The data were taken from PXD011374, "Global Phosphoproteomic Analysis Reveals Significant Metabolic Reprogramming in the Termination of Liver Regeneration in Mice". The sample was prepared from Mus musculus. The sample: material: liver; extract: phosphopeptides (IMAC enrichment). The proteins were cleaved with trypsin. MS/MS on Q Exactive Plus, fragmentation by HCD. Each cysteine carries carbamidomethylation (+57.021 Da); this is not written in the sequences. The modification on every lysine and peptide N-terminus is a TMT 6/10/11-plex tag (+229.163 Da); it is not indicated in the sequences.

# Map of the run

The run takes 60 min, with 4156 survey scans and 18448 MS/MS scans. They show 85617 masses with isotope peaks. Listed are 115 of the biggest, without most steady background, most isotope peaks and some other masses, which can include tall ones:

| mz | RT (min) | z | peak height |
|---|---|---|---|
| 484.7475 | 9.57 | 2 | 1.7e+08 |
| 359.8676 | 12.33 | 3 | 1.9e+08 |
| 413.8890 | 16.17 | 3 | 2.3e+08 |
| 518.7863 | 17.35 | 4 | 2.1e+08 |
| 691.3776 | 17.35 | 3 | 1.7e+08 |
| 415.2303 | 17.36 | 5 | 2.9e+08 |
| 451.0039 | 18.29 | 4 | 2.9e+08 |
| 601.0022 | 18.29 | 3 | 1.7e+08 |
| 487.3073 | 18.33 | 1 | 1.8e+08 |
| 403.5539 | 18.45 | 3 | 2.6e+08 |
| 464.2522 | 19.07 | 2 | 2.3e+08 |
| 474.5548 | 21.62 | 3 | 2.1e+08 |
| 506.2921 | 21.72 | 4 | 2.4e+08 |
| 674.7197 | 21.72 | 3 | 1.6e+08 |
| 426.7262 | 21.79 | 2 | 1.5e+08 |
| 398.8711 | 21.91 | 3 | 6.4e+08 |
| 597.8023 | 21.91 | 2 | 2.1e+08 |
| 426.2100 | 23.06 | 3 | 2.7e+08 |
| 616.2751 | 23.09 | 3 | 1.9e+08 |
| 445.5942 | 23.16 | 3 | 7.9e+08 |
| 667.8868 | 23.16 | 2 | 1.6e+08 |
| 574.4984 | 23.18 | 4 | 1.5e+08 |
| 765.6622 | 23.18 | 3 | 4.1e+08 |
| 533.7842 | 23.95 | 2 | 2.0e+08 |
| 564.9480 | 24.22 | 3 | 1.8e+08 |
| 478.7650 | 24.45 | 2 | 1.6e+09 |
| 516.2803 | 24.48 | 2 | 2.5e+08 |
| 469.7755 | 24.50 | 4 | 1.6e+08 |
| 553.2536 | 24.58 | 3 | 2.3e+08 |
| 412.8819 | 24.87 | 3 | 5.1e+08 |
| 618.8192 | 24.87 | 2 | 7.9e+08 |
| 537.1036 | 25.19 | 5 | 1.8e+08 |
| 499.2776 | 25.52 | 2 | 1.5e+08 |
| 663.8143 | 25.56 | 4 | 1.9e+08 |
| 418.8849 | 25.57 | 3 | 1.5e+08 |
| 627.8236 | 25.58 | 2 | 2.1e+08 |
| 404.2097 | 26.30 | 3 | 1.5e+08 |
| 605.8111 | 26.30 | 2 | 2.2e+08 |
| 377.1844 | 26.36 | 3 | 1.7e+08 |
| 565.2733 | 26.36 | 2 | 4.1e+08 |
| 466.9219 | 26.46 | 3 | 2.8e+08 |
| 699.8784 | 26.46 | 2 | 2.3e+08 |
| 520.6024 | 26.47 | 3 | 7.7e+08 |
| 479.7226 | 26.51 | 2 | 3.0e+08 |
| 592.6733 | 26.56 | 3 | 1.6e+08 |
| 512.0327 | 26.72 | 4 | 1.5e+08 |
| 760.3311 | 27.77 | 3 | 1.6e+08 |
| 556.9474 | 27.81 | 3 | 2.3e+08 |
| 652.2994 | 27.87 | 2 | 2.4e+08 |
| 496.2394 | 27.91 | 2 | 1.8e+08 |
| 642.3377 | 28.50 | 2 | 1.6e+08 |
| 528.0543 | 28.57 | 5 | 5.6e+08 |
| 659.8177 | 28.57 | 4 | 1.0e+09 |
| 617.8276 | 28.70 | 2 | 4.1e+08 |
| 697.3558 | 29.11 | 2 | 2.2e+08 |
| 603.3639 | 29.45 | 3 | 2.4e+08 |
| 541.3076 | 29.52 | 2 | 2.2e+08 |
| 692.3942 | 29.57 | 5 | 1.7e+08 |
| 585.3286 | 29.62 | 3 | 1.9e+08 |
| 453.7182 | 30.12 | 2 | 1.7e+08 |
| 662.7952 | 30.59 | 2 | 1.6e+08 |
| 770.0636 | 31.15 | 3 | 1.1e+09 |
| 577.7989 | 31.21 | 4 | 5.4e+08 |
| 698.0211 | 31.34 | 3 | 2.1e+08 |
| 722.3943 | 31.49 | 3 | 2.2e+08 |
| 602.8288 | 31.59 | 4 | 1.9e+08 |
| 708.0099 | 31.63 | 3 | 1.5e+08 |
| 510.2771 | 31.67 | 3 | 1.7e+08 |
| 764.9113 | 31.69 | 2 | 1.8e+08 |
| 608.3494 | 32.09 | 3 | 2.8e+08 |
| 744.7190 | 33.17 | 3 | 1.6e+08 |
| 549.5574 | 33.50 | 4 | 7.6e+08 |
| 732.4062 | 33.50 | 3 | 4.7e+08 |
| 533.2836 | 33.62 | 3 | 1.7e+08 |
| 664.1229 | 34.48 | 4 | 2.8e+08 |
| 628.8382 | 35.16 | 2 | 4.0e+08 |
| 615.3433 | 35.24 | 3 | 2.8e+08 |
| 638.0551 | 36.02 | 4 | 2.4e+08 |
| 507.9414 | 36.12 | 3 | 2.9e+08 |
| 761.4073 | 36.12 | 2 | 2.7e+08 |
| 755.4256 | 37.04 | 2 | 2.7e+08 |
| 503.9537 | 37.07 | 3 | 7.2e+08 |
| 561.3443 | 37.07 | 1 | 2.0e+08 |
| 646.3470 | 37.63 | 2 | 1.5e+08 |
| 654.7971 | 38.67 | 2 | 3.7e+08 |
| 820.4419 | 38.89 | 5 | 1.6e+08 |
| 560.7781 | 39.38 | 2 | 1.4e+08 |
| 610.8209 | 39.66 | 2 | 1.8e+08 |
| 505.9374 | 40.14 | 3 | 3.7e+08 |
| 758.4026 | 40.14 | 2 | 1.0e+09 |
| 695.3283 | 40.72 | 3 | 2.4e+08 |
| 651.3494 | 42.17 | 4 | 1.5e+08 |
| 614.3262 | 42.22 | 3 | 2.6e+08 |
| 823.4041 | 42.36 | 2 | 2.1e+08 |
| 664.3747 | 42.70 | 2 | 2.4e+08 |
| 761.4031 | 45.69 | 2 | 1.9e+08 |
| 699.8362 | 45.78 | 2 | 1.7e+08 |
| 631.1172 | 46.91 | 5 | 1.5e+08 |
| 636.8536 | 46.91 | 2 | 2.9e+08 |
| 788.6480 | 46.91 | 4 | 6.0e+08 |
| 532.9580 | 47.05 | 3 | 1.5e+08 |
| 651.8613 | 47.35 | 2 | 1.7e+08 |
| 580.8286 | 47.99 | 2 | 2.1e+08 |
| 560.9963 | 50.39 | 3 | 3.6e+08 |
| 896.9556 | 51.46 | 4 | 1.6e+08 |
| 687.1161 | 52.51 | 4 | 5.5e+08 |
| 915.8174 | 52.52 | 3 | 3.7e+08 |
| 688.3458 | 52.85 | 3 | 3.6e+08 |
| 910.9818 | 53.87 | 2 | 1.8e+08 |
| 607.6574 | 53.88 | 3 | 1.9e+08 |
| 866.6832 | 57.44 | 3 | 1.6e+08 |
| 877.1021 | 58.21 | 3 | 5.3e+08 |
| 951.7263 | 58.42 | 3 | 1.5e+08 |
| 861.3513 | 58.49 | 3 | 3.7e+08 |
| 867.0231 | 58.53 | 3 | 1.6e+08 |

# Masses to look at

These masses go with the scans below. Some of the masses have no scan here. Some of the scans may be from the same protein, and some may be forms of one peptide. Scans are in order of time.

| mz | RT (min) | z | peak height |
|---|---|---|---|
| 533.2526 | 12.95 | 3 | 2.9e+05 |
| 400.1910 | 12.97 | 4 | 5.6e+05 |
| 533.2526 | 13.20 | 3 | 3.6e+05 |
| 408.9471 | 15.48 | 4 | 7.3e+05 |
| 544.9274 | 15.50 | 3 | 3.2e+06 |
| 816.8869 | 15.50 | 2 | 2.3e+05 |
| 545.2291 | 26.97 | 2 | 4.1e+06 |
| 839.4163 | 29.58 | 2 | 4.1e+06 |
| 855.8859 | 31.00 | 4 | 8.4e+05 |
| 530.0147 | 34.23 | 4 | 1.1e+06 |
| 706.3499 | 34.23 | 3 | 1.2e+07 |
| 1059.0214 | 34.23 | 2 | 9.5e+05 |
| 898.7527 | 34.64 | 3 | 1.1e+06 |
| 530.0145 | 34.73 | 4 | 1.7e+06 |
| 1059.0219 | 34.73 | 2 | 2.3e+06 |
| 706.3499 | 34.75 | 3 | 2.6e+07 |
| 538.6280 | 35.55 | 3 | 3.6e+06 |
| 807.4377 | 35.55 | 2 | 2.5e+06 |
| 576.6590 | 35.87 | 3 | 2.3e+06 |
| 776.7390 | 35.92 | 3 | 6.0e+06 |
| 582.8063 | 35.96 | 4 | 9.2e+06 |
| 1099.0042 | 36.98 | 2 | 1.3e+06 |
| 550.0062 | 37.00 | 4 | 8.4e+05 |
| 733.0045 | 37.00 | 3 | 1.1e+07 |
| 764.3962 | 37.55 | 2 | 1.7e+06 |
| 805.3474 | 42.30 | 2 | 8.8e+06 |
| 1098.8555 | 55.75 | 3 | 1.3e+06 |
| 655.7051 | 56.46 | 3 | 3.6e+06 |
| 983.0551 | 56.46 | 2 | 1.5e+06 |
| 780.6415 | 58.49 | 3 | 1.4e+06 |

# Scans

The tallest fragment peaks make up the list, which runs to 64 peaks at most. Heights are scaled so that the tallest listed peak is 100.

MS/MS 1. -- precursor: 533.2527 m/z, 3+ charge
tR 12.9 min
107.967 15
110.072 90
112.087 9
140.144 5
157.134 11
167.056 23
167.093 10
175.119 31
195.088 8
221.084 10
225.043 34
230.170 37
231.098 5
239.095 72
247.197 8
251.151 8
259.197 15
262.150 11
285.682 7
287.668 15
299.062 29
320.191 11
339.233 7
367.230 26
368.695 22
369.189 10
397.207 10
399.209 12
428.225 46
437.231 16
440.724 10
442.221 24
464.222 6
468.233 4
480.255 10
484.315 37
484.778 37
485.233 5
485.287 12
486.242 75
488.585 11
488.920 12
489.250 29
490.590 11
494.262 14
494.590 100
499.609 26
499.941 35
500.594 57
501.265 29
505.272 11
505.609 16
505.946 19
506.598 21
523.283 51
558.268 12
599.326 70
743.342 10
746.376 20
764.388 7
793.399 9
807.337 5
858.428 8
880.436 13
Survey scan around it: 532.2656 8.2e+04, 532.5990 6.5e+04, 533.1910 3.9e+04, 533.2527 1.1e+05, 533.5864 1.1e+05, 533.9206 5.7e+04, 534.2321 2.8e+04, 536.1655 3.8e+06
Top candidate: HS[Phospho]SPSGHLSHSR, low / HSS[Phospho]PSGHLSHSR, low
The doubt is over which residue is modified.
Peak assignments (top candidate): 110.072 -> immonium H, 112.087 -> immonium R-NH3, 175.119 -> y(1)+, 230.170 -> tag ion, 262.150 -> y(2)+, 339.233 -> a(1)+, 367.230 -> b(1)+, 368.695 -> y(6)++, 397.207 -> y(7)++, 399.209 -> y(3)+, 440.724 -> y(8)++, 468.233 -> y(4)-H2O+, 486.242 -> y(4)+, 489.250 -> y(9)++, 500.594 -> prec-H3PO4+++, 523.283 -> b(3)-H3PO4+, 599.326 -> y(5)+, 764.388 -> b(6)-H3PO4+, 793.399 -> y(7)+, 880.436 -> y(8)+

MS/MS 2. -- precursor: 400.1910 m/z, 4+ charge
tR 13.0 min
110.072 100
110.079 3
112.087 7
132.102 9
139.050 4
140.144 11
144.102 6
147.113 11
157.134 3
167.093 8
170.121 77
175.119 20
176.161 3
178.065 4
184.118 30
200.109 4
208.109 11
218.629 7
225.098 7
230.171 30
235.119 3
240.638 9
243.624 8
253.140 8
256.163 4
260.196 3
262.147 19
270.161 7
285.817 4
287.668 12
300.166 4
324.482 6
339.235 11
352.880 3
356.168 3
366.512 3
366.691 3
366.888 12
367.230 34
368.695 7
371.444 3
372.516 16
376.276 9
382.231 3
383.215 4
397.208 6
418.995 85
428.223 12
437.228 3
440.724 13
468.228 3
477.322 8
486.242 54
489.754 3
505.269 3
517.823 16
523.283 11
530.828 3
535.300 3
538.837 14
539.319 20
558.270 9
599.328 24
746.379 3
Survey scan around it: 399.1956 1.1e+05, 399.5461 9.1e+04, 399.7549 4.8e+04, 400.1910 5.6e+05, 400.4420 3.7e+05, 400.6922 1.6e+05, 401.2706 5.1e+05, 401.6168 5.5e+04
Top candidate: HS[Phospho]SPSGHLSHSR, low / HSS[Phospho]PSGHLSHSR, very low
The doubt is over which residue is modified.
Peak assignments (top candidate): 110.072 -> immonium H, 112.087 -> immonium R-NH3, 175.119 -> y(1)+, 184.118 -> b(1)++, 200.109 -> y(3)++, 218.629 -> b(2)-H3PO4++, 225.098 -> internal SH, 230.171 -> tag ion, 243.624 -> y(4)++, 262.147 -> y(2)+, 300.166 -> y(5)++, 339.235 -> a(1)+, 367.230 -> b(1)+, 368.695 -> y(6)++, 397.208 -> y(7)++, 440.724 -> y(8)++, 468.228 -> y(4)-H2O+, 486.242 -> y(4)+, 523.283 -> b(3)-H3PO4+, 599.328 -> y(5)+

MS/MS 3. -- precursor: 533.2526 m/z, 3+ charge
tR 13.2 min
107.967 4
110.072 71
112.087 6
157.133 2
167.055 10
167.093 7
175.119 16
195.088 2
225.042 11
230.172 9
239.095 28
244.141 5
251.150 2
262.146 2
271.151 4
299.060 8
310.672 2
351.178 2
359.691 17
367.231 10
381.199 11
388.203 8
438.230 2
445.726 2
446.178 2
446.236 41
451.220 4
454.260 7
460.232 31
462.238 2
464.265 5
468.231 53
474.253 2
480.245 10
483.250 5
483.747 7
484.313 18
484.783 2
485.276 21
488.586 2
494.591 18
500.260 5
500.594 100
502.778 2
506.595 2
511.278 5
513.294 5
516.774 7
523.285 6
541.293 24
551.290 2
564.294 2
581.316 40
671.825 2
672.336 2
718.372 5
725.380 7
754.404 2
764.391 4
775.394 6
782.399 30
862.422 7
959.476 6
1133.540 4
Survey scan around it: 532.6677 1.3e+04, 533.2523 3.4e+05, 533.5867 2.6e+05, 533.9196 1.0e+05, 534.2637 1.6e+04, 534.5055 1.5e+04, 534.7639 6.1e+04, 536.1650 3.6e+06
Top candidate: HSSPSGHLSHS[Phospho]R, medium / HSSPSGHLS[Phospho]HSR, very low
The doubt is over which residue is modified.
Peak assignments (top candidate): 110.072 -> immonium H, 112.087 -> immonium R-NH3, 167.093 -> internal GH-CO, 175.119 -> y(1)+, 195.088 -> internal GH, 230.172 -> tag ion, 244.141 -> y(2)-H3PO4+, 251.150 -> internal HL, 262.146 -> b(3)-H2O++, 271.151 -> b(3)++, 310.672 -> b(4)-H2O++, 359.691 -> y(6)-H3PO4++, 367.231 -> b(1)+, 381.199 -> y(3)-H3PO4+, 388.203 -> y(7)-H3PO4++, 454.260 -> b(2)+, 460.232 -> b(7)++, 468.231 -> y(4)-H3PO4+, 480.245 -> y(9)-H3PO4++, 500.594 -> prec-H3PO4+++, 513.294 -> a(3)+, 516.774 -> b(8)++, 523.285 -> b(3)-H2O+, 541.293 -> b(3)+, 551.290 -> b(9)-H2O++, 581.316 -> y(5)-H3PO4+, 718.372 -> y(6)-H3PO4+, 725.380 -> b(5)+, 754.404 -> a(6)+, 764.391 -> b(6)-H2O+, 775.394 -> y(7)-H3PO4+, 782.399 -> b(6)+, 862.422 -> y(8)-H3PO4+, 959.476 -> y(9)-H3PO4+, 1133.540 -> y(11)-H3PO4+

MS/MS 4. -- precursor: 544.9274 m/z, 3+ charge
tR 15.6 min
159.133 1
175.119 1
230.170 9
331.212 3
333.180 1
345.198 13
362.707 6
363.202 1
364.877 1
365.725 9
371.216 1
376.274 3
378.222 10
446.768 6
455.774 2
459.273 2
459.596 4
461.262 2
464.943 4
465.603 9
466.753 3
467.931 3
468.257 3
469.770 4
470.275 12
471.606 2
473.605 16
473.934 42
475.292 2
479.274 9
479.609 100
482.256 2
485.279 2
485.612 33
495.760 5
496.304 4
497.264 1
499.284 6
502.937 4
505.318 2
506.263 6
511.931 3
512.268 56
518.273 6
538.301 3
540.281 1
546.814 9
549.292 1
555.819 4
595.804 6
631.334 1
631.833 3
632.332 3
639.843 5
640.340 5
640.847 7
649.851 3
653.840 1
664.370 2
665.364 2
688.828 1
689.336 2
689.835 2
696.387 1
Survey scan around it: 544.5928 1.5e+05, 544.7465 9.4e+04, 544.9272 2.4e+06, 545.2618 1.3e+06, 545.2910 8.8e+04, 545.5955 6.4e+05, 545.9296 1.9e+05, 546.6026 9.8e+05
Top candidate: DHS[Phospho]RS[Phospho]REK, high
Peak assignments: 230.170 -> tag ion, 331.212 -> y(3)++, 345.198 -> b(1)+, 365.725 -> y(4)-H3PO4++, 376.274 -> y(1)+, 482.256 -> b(2)+, 505.318 -> y(2)+, 512.268 -> prec-H3PO4+++, 595.804 -> y(7)-H3PO4++

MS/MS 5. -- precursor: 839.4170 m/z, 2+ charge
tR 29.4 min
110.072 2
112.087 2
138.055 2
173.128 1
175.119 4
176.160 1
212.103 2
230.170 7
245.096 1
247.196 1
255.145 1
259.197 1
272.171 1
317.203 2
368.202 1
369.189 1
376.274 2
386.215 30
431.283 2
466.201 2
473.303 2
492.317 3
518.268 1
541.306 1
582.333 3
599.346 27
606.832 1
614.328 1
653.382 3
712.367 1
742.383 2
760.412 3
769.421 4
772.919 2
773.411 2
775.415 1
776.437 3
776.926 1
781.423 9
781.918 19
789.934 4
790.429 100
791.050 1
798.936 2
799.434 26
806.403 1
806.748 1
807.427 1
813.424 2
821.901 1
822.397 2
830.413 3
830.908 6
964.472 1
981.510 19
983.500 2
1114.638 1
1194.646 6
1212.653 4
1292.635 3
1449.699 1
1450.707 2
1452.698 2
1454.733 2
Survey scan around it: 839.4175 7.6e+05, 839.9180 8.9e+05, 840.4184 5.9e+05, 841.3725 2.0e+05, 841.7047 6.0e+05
Top candidate: SRGS[Phospho]PAAQLDGGPR, high
Peak assignments: 112.087 -> immonium R-NH3, 175.119 -> y(1)+, 212.103 -> internal GGP, 230.170 -> tag ion, 255.145 -> y(2)-NH3+, 272.171 -> y(2)+, 317.203 -> b(1)+, 368.202 -> y(4)-H2O+, 369.189 -> y(4)-NH3+, 386.215 -> y(4)+, 473.303 -> b(2)+, 599.346 -> b(4)-H3PO4+, 614.328 -> y(6)+, 742.383 -> y(7)+, 790.429 -> prec-H3PO4++, 813.424 -> y(8)+, 830.413 -> prec-H2O++, 830.908 -> prec-NH3++, 981.510 -> y(10)+, 1194.646 -> b(10)-H3PO4+

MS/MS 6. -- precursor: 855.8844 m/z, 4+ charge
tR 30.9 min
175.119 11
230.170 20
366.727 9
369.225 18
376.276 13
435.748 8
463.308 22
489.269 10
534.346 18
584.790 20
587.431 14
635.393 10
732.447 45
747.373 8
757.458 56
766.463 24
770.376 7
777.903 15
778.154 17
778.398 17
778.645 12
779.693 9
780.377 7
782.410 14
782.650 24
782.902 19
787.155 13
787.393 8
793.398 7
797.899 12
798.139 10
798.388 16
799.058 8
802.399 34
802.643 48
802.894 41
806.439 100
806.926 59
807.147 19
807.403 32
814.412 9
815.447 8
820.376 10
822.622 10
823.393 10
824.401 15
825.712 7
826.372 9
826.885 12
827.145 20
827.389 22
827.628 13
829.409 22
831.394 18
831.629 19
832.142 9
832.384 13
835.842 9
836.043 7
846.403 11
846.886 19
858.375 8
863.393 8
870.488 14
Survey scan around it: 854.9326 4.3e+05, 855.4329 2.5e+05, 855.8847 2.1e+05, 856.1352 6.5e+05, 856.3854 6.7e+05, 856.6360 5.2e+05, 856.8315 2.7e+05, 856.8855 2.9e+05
Top candidate: CVPQDNRS[Phospho]PHRS[Phospho]PVQSAESS[Phospho]PTASK, low / CVPQDNRS[Phospho]PHRS[Phospho]PVQS[Phospho]AESSPTASK, very low / CVPQDNRS[Phospho]PHRS[Phospho]PVQSAES[Phospho]SPTASK, very low
The doubt is over which residue is modified.
Peak assignments (top candidate): 230.170 -> tag ion, 366.727 -> y(5)++, 376.276 -> y(1)+, 463.308 -> y(2)+, 489.269 -> b(2)+, 534.346 -> y(3)+, 584.790 -> b(8)-H3PO4++, 635.393 -> y(4)+, 732.447 -> y(5)+, 820.376 -> b(11)-NH3++, 829.409 -> b(5)+, 831.394 -> prec-H3PO4++++, 863.393 -> b(12)-H3PO4++

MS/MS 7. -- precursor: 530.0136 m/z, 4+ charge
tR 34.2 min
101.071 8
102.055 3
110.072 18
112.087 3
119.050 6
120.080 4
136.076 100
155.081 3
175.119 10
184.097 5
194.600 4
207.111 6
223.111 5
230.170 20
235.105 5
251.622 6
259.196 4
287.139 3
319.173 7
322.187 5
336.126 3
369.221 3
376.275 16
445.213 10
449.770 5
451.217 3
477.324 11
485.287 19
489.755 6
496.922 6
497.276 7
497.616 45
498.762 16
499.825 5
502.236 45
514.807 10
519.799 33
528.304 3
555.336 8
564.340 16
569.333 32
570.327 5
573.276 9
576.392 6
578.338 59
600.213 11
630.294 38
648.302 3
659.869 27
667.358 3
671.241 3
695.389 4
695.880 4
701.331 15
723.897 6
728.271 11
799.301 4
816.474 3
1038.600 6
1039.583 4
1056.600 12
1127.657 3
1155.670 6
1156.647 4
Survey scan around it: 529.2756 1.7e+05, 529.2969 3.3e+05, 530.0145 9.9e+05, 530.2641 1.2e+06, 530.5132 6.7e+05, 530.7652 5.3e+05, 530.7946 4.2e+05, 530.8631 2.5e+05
Top candidate: VRPASSAASVYAGAGGS[Phospho]GSR, fairly high
Peak assignments: 112.087 -> immonium R-NH3, 136.076 -> immonium Y, 175.119 -> y(1)+, 194.600 -> y(4)-H3PO4++, 223.111 -> y(5)-H3PO4++, 230.170 -> tag ion, 251.622 -> y(6)-H3PO4++, 287.139 -> y(7)-H3PO4++, 319.173 -> y(3)+, 336.126 -> y(7)++, 445.213 -> y(5)-H3PO4+, 449.770 -> b(7)++, 485.287 -> b(8)++, 502.236 -> y(6)-H3PO4+, 519.799 -> b(9)-H2O++, 569.333 -> b(10)-H2O++, 573.276 -> y(7)-H3PO4+, 578.338 -> b(10)++, 600.213 -> y(6)+, 630.294 -> y(8)-H3PO4+, 659.869 -> b(11)++, 695.389 -> b(12)++, 701.331 -> y(9)-H3PO4+, 723.897 -> b(13)++, 728.271 -> y(8)+, 799.301 -> y(9)+, 1056.600 -> b(9)+, 1155.670 -> b(10)+

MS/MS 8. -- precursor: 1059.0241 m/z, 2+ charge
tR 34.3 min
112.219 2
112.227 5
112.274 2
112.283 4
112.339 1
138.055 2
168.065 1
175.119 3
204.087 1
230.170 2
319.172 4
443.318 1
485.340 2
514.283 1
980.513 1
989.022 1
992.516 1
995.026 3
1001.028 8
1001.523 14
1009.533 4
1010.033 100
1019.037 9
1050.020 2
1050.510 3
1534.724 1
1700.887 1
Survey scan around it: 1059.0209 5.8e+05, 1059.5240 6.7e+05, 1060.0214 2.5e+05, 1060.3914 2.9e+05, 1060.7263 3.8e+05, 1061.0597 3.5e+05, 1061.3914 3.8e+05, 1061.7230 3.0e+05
Top candidate: VRPASSAASVYAGAGGS[Phospho]GSR, very low / VRPASSAAS[Phospho]VYAGAGGSGSR, very low
The doubt is over which residue is modified.
Peak assignments (top candidate): 175.119 -> y(1)+, 230.170 -> tag ion, 319.172 -> y(3)+, 485.340 -> b(2)+, 1010.033 -> prec-H3PO4++, 1050.020 -> prec-H2O++, 1050.510 -> prec-NH3++, 1534.724 -> y(18)-H3PO4+, 1700.887 -> b(17)-H3PO4+

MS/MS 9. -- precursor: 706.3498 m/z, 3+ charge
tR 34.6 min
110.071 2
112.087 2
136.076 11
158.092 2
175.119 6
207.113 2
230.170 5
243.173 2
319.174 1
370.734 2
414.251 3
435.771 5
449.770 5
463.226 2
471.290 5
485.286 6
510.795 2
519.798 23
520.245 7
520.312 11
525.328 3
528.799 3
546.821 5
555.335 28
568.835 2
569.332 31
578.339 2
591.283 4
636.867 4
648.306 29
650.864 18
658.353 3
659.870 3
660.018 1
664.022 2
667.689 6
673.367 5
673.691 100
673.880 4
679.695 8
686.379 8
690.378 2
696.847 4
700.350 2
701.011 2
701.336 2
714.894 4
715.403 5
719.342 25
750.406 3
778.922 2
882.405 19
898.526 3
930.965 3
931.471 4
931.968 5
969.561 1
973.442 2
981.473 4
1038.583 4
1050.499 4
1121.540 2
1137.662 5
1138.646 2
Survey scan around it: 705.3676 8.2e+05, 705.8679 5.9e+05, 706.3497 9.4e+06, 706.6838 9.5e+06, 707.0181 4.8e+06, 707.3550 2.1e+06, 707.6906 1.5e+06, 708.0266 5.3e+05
Same neutral mass as scan 7, in a different charge state and at about the same time. A modification may sit on another residue here, which would move the fragments between the two sites. The peaks in common include that scan's b(7)++, b(8)++, y(1)+ and y(3)+.
Top candidate: VRPASSAAS[Phospho]VYAGAGGSGSR, high
Peak assignments: 112.087 -> immonium R-NH3, 136.076 -> immonium Y, 158.092 -> y(1)-NH3+, 175.119 -> y(1)+, 230.170 -> tag ion, 243.173 -> b(2)++, 319.174 -> y(3)+, 370.734 -> b(5)++, 414.251 -> b(6)++, 449.770 -> b(7)++, 463.226 -> y(5)+, 485.286 -> b(8)++, 519.798 -> b(9)-H3PO4++, 520.245 -> y(6)+, 569.332 -> b(10)-H3PO4++, 591.283 -> y(7)+, 648.306 -> y(8)+, 650.864 -> b(11)-H3PO4++, 673.691 -> prec-H3PO4+++, 686.379 -> b(12)-H3PO4++, 700.350 -> prec-H2O+++, 701.336 -> y(9)-H2O+, 714.894 -> b(13)-H3PO4++, 719.342 -> y(9)+, 750.406 -> b(14)-H3PO4++, 778.922 -> b(15)-H3PO4++, 882.405 -> y(10)+, 898.526 -> b(7)+, 969.561 -> b(8)+, 981.473 -> y(11)+, 1038.583 -> b(9)-H3PO4+, 1050.499 -> y(12)-H3PO4+, 1121.540 -> y(13)-H3PO4+, 1137.662 -> b(10)-H3PO4+

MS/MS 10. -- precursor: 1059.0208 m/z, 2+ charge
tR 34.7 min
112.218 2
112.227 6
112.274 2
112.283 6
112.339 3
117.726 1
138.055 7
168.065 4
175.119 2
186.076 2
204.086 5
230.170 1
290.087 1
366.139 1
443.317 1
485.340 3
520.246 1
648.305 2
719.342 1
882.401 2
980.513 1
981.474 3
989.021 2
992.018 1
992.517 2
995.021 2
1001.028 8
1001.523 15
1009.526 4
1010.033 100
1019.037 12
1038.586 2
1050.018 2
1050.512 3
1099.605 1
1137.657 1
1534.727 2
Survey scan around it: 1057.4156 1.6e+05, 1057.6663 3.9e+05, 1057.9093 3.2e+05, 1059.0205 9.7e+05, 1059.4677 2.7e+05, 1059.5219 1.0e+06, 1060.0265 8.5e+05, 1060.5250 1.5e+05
The same neutral mass as scan 9, at another charge and at about the same time. The peaks in common include that scan's y(1)+, y(6)+, y(8)+, y(9)+, y(10)+ and y(11)+.
Top candidate: VRPASSAAS[Phospho]VYAGAGGSGSR, low / VRPASS[Phospho]AASVYAGAGGSGSR, very low / VRPAS[Phospho]SAASVYAGAGGSGSR, very low
The doubt is over which residue is modified.
Peak assignments (top candidate): 175.119 -> y(1)+, 230.170 -> tag ion, 485.340 -> b(2)+, 520.246 -> y(6)+, 648.305 -> y(8)+, 719.342 -> y(9)+, 882.401 -> y(10)+, 981.474 -> y(11)+, 1010.033 -> prec-H3PO4++, 1038.586 -> b(9)-H3PO4+, 1050.018 -> prec-H2O++, 1050.512 -> prec-NH3++, 1137.657 -> b(10)-H3PO4+, 1534.727 -> y(18)-H3PO4+

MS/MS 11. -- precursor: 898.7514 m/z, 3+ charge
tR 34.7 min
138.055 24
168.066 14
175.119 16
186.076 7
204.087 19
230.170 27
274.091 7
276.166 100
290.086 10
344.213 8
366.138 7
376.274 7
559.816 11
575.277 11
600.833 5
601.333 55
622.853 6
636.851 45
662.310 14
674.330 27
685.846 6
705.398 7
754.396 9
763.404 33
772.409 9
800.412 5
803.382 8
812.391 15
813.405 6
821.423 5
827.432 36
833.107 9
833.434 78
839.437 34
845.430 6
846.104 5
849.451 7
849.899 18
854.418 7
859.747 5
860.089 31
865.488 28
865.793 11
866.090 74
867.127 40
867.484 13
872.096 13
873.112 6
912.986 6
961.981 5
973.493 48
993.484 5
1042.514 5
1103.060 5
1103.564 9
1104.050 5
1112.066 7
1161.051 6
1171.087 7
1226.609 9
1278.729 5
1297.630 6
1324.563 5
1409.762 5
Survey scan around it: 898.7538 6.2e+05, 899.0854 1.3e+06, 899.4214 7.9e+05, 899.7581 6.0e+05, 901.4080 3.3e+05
Top candidate: NTGGDSKT[Phospho]APSS[Phospho]PLTSPSDTR, medium / NTGGDS[Phospho]KTAPSS[Phospho]PLTSPSDTR, very low
The doubt is over which residue is modified.
Peak assignments (top candidate): 175.119 -> y(1)+, 230.170 -> tag ion, 276.166 -> y(2)+, 344.213 -> b(1)+, 559.816 -> b(7)++, 575.277 -> y(5)+, 601.333 -> b(8)-H3PO4++, 636.851 -> b(9)-H3PO4++, 662.310 -> y(6)+, 674.330 -> b(5)+, 685.846 -> b(9)++, 812.391 -> b(12)-H3PO4++, 866.090 -> prec-H3PO4+++, 961.981 -> y(16)-H3PO4++, 973.493 -> y(9)+, 1042.514 -> y(10)-H3PO4+, 1161.051 -> b(19)-H3PO4++, 1226.609 -> y(12)-H3PO4+, 1297.630 -> y(13)-H3PO4+

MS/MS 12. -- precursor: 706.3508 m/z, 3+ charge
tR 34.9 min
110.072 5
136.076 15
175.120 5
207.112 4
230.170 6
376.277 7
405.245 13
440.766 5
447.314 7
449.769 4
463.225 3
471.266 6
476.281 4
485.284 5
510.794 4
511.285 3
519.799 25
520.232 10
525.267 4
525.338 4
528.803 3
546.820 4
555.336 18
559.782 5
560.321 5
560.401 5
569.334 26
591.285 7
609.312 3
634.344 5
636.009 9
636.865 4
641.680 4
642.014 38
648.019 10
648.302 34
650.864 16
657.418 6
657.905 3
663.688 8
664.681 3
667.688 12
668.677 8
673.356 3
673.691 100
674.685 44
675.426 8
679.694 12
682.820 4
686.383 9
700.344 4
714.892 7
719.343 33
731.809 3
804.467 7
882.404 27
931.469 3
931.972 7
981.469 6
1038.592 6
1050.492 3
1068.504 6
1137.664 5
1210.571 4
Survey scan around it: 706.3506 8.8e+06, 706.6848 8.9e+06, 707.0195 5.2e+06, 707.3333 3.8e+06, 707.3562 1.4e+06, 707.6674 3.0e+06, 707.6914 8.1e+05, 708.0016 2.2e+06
The same precursor as scan 9 and at about the same time. A modification may sit on another residue here, which would move the fragments between the two sites. Shared peaks include scan 9's y(1)+, y(5)+, y(7)+, y(8)+, y(9)+, y(10)+ and y(11)+.
Top candidate: VRPASS[Phospho]AASVYAGAGGSGSR, medium / VRPAS[Phospho]SAASVYAGAGGSGSR, very low
The doubt is over which residue is modified.
Peak assignments (top candidate): 136.076 -> immonium Y, 175.120 -> y(1)+, 230.170 -> tag ion, 405.245 -> b(6)-H3PO4++, 440.766 -> b(7)-H3PO4++, 463.225 -> y(5)+, 476.281 -> b(8)-H3PO4++, 519.799 -> b(9)-H3PO4++, 525.267 -> b(8)++, 559.782 -> b(9)-H2O++, 569.334 -> b(10)-H3PO4++, 591.285 -> y(7)+, 609.312 -> b(10)-H2O++, 648.302 -> y(8)+, 650.864 -> b(11)-H3PO4++, 673.691 -> prec-H3PO4+++, 686.383 -> b(12)-H3PO4++, 700.344 -> prec-H2O+++, 714.892 -> b(13)-H3PO4++, 719.343 -> y(9)+, 882.404 -> y(10)+, 981.469 -> y(11)+, 1038.592 -> b(9)-H3PO4+, 1050.492 -> y(12)-H2O+, 1068.504 -> y(12)+, 1137.664 -> b(10)-H3PO4+, 1210.571 -> y(14)+

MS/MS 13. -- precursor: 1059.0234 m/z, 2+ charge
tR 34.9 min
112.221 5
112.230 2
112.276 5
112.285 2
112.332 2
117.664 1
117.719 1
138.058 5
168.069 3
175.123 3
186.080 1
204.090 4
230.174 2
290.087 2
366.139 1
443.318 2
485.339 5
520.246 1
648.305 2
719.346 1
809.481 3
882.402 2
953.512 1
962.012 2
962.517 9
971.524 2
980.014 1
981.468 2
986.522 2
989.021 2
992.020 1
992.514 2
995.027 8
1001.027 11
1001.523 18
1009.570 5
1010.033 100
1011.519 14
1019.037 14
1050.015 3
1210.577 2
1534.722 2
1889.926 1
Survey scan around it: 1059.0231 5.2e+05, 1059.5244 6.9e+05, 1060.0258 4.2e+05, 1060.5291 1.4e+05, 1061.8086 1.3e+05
The same neutral mass as scan 9, in a different charge state and at about the same time. A modification may sit on another residue here, which would move the fragments between the two sites. The peaks in common include scan 9's y(6)+, y(8)+, y(9)+, y(10)+ and y(11)+.
Top candidate: VRPASS[Phospho]AASVYAGAGGSGSR, low / VRPAS[Phospho]SAASVYAGAGGSGSR, very low
The doubt is over which residue is modified.
Peak assignments (top candidate): 485.339 -> b(2)+, 520.246 -> y(6)+, 648.305 -> y(8)+, 719.346 -> y(9)+, 809.481 -> b(6)-H3PO4+, 882.402 -> y(10)+, 981.468 -> y(11)+, 1010.033 -> prec-H3PO4++, 1050.015 -> prec-H2O++, 1210.577 -> y(14)+, 1534.722 -> y(18)-H3PO4+

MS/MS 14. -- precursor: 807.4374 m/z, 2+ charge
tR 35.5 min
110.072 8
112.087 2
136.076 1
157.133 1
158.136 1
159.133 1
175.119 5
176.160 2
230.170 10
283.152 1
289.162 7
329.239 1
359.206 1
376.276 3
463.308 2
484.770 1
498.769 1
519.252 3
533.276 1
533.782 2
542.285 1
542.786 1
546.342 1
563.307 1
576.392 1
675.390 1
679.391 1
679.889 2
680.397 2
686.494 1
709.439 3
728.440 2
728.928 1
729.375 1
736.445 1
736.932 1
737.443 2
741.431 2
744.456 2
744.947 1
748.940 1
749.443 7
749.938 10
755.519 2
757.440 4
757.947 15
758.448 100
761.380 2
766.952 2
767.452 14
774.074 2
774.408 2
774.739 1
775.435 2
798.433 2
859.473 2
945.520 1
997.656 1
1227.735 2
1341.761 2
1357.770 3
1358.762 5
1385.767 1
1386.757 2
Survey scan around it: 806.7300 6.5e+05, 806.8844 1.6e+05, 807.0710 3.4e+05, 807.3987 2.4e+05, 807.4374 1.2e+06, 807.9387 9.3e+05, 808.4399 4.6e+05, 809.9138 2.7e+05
Top candidate: VKS[Phospho]LETENR, high
Peak assignments: 112.087 -> immonium R-NH3, 175.119 -> y(1)+, 230.170 -> tag ion, 289.162 -> y(2)+, 329.239 -> b(1)+, 519.252 -> y(4)+, 686.494 -> b(2)+, 755.519 -> b(3)-H3PO4+, 758.448 -> prec-H3PO4++, 761.380 -> y(6)+, 798.433 -> prec-H2O++, 1227.735 -> b(7)-H3PO4+

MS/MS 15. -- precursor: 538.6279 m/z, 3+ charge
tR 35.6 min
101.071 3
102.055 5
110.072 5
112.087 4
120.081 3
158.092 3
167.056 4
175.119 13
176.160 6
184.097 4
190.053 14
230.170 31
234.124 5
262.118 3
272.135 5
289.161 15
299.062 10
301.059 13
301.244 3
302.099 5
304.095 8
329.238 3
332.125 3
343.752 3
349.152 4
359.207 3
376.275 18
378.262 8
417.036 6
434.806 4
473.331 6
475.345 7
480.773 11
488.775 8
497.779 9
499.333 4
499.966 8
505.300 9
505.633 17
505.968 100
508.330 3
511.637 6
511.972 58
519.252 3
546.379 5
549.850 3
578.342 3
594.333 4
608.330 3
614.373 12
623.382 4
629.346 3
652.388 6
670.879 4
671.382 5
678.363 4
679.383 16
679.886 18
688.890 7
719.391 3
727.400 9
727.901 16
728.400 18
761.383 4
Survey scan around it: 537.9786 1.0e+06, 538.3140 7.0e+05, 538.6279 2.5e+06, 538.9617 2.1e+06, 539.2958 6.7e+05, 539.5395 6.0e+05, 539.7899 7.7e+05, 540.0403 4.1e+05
Same neutral mass as scan 14, in a different charge state and at about the same time. Shared peaks include that scan's b(1)+, y(1)+, y(2)+, y(4)+ and y(6)+.
Top candidate: VKS[Phospho]LETENR, high
Peak assignments: 102.055 -> immonium E, 112.087 -> immonium R-NH3, 158.092 -> y(1)-NH3+, 175.119 -> y(1)+, 230.170 -> tag ion, 272.135 -> y(2)-NH3+, 289.161 -> y(2)+, 301.244 -> a(1)+, 329.238 -> b(1)+, 343.752 -> b(2)++, 378.262 -> b(3)-H3PO4++, 434.806 -> b(4)-H3PO4++, 505.968 -> prec-H3PO4+++, 519.252 -> y(4)+, 549.850 -> b(6)-H3PO4++, 594.333 -> y(8)-H3PO4++, 614.373 -> b(7)-H3PO4++, 761.383 -> y(6)+

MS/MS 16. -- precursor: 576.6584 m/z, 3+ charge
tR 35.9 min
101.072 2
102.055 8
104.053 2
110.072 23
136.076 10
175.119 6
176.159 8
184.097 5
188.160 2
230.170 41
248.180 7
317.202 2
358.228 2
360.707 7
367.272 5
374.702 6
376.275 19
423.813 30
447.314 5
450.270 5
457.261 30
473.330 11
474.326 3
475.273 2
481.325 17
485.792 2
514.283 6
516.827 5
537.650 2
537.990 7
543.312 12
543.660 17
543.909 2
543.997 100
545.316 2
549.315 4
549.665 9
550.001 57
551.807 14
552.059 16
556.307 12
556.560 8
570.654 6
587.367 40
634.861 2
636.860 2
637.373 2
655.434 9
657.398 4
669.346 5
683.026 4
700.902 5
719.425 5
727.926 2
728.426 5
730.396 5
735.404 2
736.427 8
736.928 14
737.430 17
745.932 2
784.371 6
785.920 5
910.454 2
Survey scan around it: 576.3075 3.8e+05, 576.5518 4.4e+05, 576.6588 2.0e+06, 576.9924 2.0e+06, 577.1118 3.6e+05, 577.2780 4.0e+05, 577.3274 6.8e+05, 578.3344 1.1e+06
Top candidate: SAS[Phospho]PDDIKK, high
Peak assignments: 230.170 -> tag ion, 317.202 -> b(1)+, 367.272 -> y(2)++, 376.275 -> y(1)+, 423.813 -> y(3)++, 457.261 -> b(3)-H3PO4+, 481.325 -> y(4)++, 543.997 -> prec-H3PO4+++, 570.654 -> prec-H2O+++, 587.367 -> y(6)++, 657.398 -> y(8)-H3PO4++, 669.346 -> b(5)-H3PO4+, 784.371 -> b(6)-H3PO4+

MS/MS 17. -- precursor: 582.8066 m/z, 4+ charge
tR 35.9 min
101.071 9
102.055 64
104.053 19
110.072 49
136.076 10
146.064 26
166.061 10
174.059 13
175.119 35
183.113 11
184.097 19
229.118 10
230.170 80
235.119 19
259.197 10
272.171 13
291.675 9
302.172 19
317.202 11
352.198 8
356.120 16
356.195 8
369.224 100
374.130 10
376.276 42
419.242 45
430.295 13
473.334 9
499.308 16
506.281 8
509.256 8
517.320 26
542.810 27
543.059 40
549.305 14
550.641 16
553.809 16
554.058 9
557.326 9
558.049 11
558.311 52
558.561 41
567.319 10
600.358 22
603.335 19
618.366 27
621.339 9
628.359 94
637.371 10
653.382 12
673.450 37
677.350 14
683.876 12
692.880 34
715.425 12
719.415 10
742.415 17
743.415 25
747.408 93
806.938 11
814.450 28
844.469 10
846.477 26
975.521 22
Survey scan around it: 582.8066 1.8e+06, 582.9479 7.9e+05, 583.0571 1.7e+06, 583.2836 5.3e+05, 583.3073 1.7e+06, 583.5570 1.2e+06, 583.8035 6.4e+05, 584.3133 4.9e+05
Top candidate: SLSTEVEPKES[Phospho]PHPPR, high
Peak assignments: 102.055 -> immonium E, 110.072 -> immonium H, 175.119 -> y(1)+, 229.118 -> internal EV, 230.170 -> tag ion, 235.119 -> internal PH, 272.171 -> y(2)+, 302.172 -> y(5)++, 317.202 -> b(1)+, 352.198 -> y(3)-NH3+, 369.224 -> y(3)+, 499.308 -> b(3)-H2O+, 506.281 -> y(4)+, 517.320 -> b(3)+, 558.311 -> prec-H3PO4++++, 558.561 -> prec-H3PO4++++ iso1, 600.358 -> b(4)-H2O+, 603.335 -> y(5)+, 618.366 -> b(4)+, 628.359 -> y(9)-H3PO4++, 677.350 -> y(9)++, 692.880 -> y(10)-H3PO4++, 715.425 -> b(9)++, 719.415 -> a(5)+, 742.415 -> y(11)-H3PO4++, 747.408 -> b(5)+, 806.938 -> y(12)-H3PO4++, 814.450 -> b(11)-H3PO4++, 846.477 -> b(6)+, 975.521 -> b(7)+

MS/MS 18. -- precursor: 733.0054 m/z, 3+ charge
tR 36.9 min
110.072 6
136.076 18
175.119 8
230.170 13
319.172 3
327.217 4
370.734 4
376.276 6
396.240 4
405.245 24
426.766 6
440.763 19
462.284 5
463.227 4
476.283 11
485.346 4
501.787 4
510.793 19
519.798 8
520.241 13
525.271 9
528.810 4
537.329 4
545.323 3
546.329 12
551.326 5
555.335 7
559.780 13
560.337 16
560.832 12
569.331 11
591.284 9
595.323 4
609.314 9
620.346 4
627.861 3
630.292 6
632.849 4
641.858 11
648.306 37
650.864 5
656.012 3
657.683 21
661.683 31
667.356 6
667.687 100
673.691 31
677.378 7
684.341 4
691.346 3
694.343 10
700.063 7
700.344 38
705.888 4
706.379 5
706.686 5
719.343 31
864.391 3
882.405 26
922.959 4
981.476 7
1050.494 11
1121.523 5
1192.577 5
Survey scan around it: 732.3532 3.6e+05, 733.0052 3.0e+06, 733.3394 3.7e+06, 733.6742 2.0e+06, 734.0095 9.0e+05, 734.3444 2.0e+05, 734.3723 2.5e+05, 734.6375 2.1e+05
Compared with scan 9, this peptide measures about 79.97 Da heavier. Recurring here: that scan's y(1)+, y(3)+, y(5)+, y(7)+, y(8)+, y(9)+, y(10)+ and y(11)+. Moved by the same mass, divided by the ion's charge: that scan's b(8)++ to 525.271.
Top candidate: VRPASS[Phospho]AAS[Phospho]VYAGAGGSGSR, fairly high / VRPAS[Phospho]SAAS[Phospho]VYAGAGGSGSR, very low
The doubt is over which residue is modified.
Peak assignments (top candidate): 136.076 -> immonium Y, 175.119 -> y(1)+, 230.170 -> tag ion, 319.172 -> y(3)+, 327.217 -> b(4)++, 370.734 -> b(5)++, 405.245 -> b(6)-H3PO4++, 440.763 -> b(7)-H3PO4++, 463.227 -> y(5)+, 476.283 -> b(8)-H3PO4++, 525.271 -> b(8)++, 559.780 -> b(9)-H3PO4++, 591.284 -> y(7)+, 609.314 -> b(10)-H3PO4++, 630.292 -> y(8)-H2O+, 648.306 -> y(8)+, 700.344 -> prec-H3PO4+++, 719.343 -> y(9)+, 864.391 -> y(10)-H2O+, 882.405 -> y(10)+, 981.476 -> y(11)+, 1050.494 -> y(12)-H3PO4+, 1121.523 -> y(13)-H3PO4+, 1192.577 -> y(14)-H3PO4+

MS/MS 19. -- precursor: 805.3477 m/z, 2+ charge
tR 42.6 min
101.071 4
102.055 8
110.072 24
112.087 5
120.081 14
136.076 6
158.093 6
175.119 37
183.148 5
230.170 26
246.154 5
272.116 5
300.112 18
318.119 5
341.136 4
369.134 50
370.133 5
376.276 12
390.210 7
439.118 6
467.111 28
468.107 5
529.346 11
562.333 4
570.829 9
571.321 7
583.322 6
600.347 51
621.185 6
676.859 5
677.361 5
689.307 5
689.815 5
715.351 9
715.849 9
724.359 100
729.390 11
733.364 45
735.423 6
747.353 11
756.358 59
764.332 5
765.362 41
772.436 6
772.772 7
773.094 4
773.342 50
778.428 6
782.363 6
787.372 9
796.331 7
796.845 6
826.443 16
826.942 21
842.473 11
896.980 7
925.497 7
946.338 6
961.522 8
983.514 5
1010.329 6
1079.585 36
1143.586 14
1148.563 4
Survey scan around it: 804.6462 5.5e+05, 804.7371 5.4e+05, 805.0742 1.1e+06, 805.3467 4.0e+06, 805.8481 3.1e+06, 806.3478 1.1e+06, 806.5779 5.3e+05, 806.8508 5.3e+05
Top candidate: none found

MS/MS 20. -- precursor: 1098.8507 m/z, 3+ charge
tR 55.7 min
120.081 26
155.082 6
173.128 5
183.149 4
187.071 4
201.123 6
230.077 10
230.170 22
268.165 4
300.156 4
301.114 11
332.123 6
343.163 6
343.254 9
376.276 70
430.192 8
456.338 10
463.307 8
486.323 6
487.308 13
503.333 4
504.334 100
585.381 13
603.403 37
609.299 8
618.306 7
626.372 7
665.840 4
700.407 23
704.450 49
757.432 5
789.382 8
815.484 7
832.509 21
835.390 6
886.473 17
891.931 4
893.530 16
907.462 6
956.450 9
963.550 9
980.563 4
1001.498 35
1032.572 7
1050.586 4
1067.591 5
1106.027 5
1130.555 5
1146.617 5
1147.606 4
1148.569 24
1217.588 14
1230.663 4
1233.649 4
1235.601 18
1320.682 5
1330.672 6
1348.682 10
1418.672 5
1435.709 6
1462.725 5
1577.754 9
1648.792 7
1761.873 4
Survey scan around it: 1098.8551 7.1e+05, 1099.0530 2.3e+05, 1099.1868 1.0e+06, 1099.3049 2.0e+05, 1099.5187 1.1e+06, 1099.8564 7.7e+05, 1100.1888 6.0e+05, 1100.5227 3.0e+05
Top candidate: LLEDGEDFSLNDALDSSNS[Phospho]MQTVQK, medium / LLEDGEDFSLNDALDSS[Phospho]NSMQTVQK, very low
The doubt is over which residue is modified.
Peak assignments (top candidate): 120.081 -> immonium F, 173.128 -> internal SL-CO, 187.071 -> internal GE, 201.123 -> internal SL, 230.077 -> internal ND, 230.170 -> tag ion, 300.156 -> internal DAL, 301.114 -> internal NDA, 343.163 -> internal LND, 343.254 -> b(1)+, 376.276 -> y(1)+, 430.192 -> internal SLND, 456.338 -> b(2)+, 486.323 -> y(2)-H2O+, 487.308 -> y(2)-NH3+, 504.334 -> y(2)+, 585.381 -> b(3)+, 603.403 -> y(3)+, 700.407 -> b(4)+, 704.450 -> y(4)+, 757.432 -> b(5)+, 815.484 -> y(5)-NH3+, 832.509 -> y(5)+, 886.473 -> b(6)+, 963.550 -> y(6)+, 1001.498 -> b(7)+, 1032.572 -> y(7)-H3PO4+, 1130.555 -> y(7)+, 1146.617 -> y(8)-H3PO4+, 1148.569 -> b(8)+, 1217.588 -> b(9)-H2O+, 1233.649 -> y(9)-H3PO4+, 1235.601 -> b(9)+, 1320.682 -> y(10)-H3PO4+, 1330.672 -> b(10)-H2O+, 1348.682 -> b(10)+, 1435.709 -> y(11)-H3PO4+, 1462.725 -> b(11)+, 1577.754 -> b(12)+, 1648.792 -> b(13)+, 1761.873 -> b(14)+

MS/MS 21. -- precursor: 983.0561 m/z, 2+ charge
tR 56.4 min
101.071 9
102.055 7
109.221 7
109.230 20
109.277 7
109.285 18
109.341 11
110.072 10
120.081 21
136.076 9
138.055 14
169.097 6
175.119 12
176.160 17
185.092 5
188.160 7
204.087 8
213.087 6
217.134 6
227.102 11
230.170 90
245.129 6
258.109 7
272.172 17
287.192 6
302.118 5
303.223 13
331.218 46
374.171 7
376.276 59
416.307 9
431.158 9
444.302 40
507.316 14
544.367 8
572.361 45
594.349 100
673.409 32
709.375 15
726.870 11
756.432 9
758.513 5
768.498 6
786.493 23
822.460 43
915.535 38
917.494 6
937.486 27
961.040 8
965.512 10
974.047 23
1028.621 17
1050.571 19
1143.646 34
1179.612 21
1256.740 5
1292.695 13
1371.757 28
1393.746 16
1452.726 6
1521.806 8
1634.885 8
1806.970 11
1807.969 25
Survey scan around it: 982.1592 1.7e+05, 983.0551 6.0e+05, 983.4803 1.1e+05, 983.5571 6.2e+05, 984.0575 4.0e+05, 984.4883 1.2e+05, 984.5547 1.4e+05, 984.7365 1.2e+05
Top candidate: TLQTLEIDLDSMK, high
Peak assignments: 101.071 -> immonium Q, 102.055 -> immonium E, 230.170 -> tag ion, 303.223 -> a(1)+, 331.218 -> b(1)+, 376.276 -> y(1)+, 416.307 -> a(2)+, 444.302 -> b(2)+, 507.316 -> y(2)+, 544.367 -> a(3)+, 572.361 -> b(3)+, 594.349 -> y(3)+, 673.409 -> b(4)+, 709.375 -> y(4)+, 786.493 -> b(5)+, 822.460 -> y(5)+, 915.535 -> b(6)+, 937.486 -> y(6)+, 974.047 -> prec-H2O++, 1028.621 -> b(7)+, 1050.571 -> y(7)+, 1143.646 -> b(8)+, 1179.612 -> y(8)+, 1256.740 -> b(9)+, 1292.695 -> y(9)+, 1371.757 -> b(10)+, 1393.746 -> y(10)+, 1521.806 -> y(11)+, 1634.885 -> y(12)+

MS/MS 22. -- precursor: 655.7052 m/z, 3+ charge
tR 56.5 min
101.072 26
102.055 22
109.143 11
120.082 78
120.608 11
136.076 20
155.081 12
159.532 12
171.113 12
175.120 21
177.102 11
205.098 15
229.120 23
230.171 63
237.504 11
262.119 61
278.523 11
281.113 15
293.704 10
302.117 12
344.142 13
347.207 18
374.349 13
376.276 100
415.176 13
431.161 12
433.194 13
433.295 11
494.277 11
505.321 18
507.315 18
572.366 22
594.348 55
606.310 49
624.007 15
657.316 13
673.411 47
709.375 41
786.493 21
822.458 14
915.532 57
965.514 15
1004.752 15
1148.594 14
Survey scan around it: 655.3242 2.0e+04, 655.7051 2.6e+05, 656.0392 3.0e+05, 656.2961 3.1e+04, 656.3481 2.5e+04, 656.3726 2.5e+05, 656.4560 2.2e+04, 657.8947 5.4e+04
The same neutral mass as scan 21, at another charge and at about the same time. Shared peaks include scan 21's b(4)+, b(5)+, b(6)+, y(1)+, y(2)+, y(3)+, y(4)+ and y(5)+.
Top candidate: TLQTLEIDLDSMK, high
Peak assignments: 101.072 -> immonium Q, 102.055 -> immonium E, 230.171 -> tag ion, 376.276 -> y(1)+, 507.315 -> y(2)+, 572.366 -> b(3)+, 594.348 -> y(3)+, 673.411 -> b(4)+, 709.375 -> y(4)+, 786.493 -> b(5)+, 822.458 -> y(5)+, 915.532 -> b(6)+

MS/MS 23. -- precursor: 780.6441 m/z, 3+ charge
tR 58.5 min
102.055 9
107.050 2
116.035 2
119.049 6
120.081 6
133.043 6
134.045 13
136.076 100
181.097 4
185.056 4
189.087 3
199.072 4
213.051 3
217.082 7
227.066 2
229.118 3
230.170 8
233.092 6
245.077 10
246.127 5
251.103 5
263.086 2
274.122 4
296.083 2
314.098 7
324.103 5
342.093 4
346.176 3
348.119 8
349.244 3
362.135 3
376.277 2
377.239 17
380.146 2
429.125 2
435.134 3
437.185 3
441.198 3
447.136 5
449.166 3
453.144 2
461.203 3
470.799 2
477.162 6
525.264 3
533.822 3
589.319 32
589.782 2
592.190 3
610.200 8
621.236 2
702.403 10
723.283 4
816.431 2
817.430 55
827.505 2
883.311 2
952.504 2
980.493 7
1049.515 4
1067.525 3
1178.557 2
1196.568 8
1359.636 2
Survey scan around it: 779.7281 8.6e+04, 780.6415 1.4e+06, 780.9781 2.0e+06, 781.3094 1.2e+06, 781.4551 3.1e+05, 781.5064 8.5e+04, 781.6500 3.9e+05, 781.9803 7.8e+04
Top candidate: FPDLDYSEYCLYS[Phospho]DED, high
Peak assignments: 102.055 -> immonium E, 116.035 -> y(1)-H2O+, 120.081 -> immonium F, 133.043 -> immonium C(cam), 134.045 -> y(1)+, 136.076 -> immonium Y, 189.087 -> internal SE-CO, 199.072 -> internal SE-H2O, 217.082 -> internal SE, 229.118 -> internal DL, 230.170 -> tag ion, 233.092 -> internal YS-H2O, 245.077 -> y(2)-H2O+, 246.127 -> internal CL-CO, 251.103 -> internal YS, 263.086 -> y(2)+, 274.122 -> internal CL, 324.103 -> internal YC, 349.244 -> a(1)+, 362.135 -> internal YSE-H2O, 377.239 -> b(1)+, 380.146 -> internal YSE, 435.134 -> internal EYC-H2O, 437.185 -> internal YCL, 441.198 -> internal PDLD, 447.136 -> y(4)-H3PO4+, 453.144 -> internal EYC, 589.319 -> b(3)+, 610.200 -> y(5)-H3PO4+, 702.403 -> b(4)+, 723.283 -> y(6)-H3PO4+, 817.430 -> b(5)+, 883.311 -> y(7)-H3PO4+, 952.504 -> a(6)+, 980.493 -> b(6)+, 1049.515 -> b(7)-H2O+, 1067.525 -> b(7)+, 1178.557 -> b(8)-H2O+, 1196.568 -> b(8)+, 1359.636 -> b(9)+

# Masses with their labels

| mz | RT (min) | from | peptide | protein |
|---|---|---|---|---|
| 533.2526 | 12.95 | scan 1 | HS[Phospho]SPSGHLSHSR (site uncertain) | Tex2 |
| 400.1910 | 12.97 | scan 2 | HS[Phospho]SPSGHLSHSR (site uncertain) | Tex2 |
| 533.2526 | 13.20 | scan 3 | HSSPSGHLSHS[Phospho]R (site uncertain) | Tex2 |
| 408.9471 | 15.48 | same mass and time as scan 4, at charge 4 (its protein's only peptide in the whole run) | DHS[Phospho]RS[Phospho]REK | Cpsf6 (rests on one peptide) |
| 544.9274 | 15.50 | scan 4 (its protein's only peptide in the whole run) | DHS[Phospho]RS[Phospho]REK | Cpsf6 (rests on one peptide) |
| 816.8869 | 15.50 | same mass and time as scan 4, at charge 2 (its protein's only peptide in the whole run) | DHS[Phospho]RS[Phospho]REK | Cpsf6 (rests on one peptide) |
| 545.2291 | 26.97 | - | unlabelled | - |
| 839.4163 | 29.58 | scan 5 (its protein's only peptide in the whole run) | SRGS[Phospho]PAAQLDGGPR | Pex39 (rests on one peptide) |
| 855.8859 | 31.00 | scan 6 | CVPQDNRS[Phospho]PHRS[Phospho]PVQSAESS[Phospho]PTASK (uncertain) | Tex2, if the peptide is right |
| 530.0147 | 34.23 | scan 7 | VRPASSAASVYAGAGGS[Phospho]GSR | Krt18 (or a close relative) |
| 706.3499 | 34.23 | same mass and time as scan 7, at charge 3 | VRPASSAASVYAGAGGS[Phospho]GSR | Krt18 (or a close relative) |
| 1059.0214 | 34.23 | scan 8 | VRPASSAASVYAGAGGS[Phospho]GSR (only a guess) | Krt18 (or a close relative), if the peptide is right |
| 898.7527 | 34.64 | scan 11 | NTGGDSKT[Phospho]APSS[Phospho]PLTSPSDTR (site uncertain) | Tex2 |
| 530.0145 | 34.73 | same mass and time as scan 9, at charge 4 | VRPASSAAS[Phospho]VYAGAGGSGSR | Krt18 (or a close relative) |
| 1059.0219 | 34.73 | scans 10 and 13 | VRPASSAAS[Phospho]VYAGAGGSGSR (site uncertain) | Krt18 (or a close relative) |
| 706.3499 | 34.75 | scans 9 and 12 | VRPASSAAS[Phospho]VYAGAGGSGSR | Krt18 (or a close relative) |
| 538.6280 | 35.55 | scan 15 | VKS[Phospho]LETENR | Krt18 (or a close relative) |
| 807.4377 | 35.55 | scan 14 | VKS[Phospho]LETENR | Krt18 (or a close relative) |
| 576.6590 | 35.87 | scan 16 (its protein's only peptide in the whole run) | SAS[Phospho]PDDIKK | Dnajb2 (rests on one peptide) |
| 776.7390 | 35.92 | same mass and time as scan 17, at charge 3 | SLSTEVEPKES[Phospho]PHPPR | Tex2 |
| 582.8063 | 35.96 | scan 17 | SLSTEVEPKES[Phospho]PHPPR | Tex2 |
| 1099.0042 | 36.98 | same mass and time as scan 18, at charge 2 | VRPASS[Phospho]AAS[Phospho]VYAGAGGSGSR (site uncertain) | Krt18 (or a close relative) |
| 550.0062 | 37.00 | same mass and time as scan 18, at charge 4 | VRPASS[Phospho]AAS[Phospho]VYAGAGGSGSR (site uncertain) | Krt18 (or a close relative) |
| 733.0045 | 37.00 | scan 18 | VRPASS[Phospho]AAS[Phospho]VYAGAGGSGSR (site uncertain) | Krt18 (or a close relative) |
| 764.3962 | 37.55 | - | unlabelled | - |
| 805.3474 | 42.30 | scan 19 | unlabelled | - |
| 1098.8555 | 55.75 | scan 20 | LLEDGEDFSLNDALDSSNS[Phospho]MQTVQK (site uncertain) | Krt18 (or a close relative) |
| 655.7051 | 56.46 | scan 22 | TLQTLEIDLDSMK | Krt18 (or a close relative) |
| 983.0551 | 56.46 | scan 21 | TLQTLEIDLDSMK | Krt18 (or a close relative) |
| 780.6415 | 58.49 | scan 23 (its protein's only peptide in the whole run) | FPDLDYSEYCLYS[Phospho]DED | Ifih1 (rests on one peptide) |

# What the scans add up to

- Scans 1, 2, 3, 11 and 17: 3 peptides of Testis-expressed protein 2 (Tex2, Q6ZPJ0). These scans cover residues 193-208, 254-274 and 735-746 of its 1128 residues. Scan 6 may belong here too.
- Scans 7, 9, 10, 12, 13, 14, 15, 18, 20, 21 and 22: 4 peptides of Keratin, type I cytoskeletal 18 (Krt18, P05784). These scans cover residues 27-46, 90-98, 295-307 and 376-400 of its 423 residues. Scan 8 may belong here too.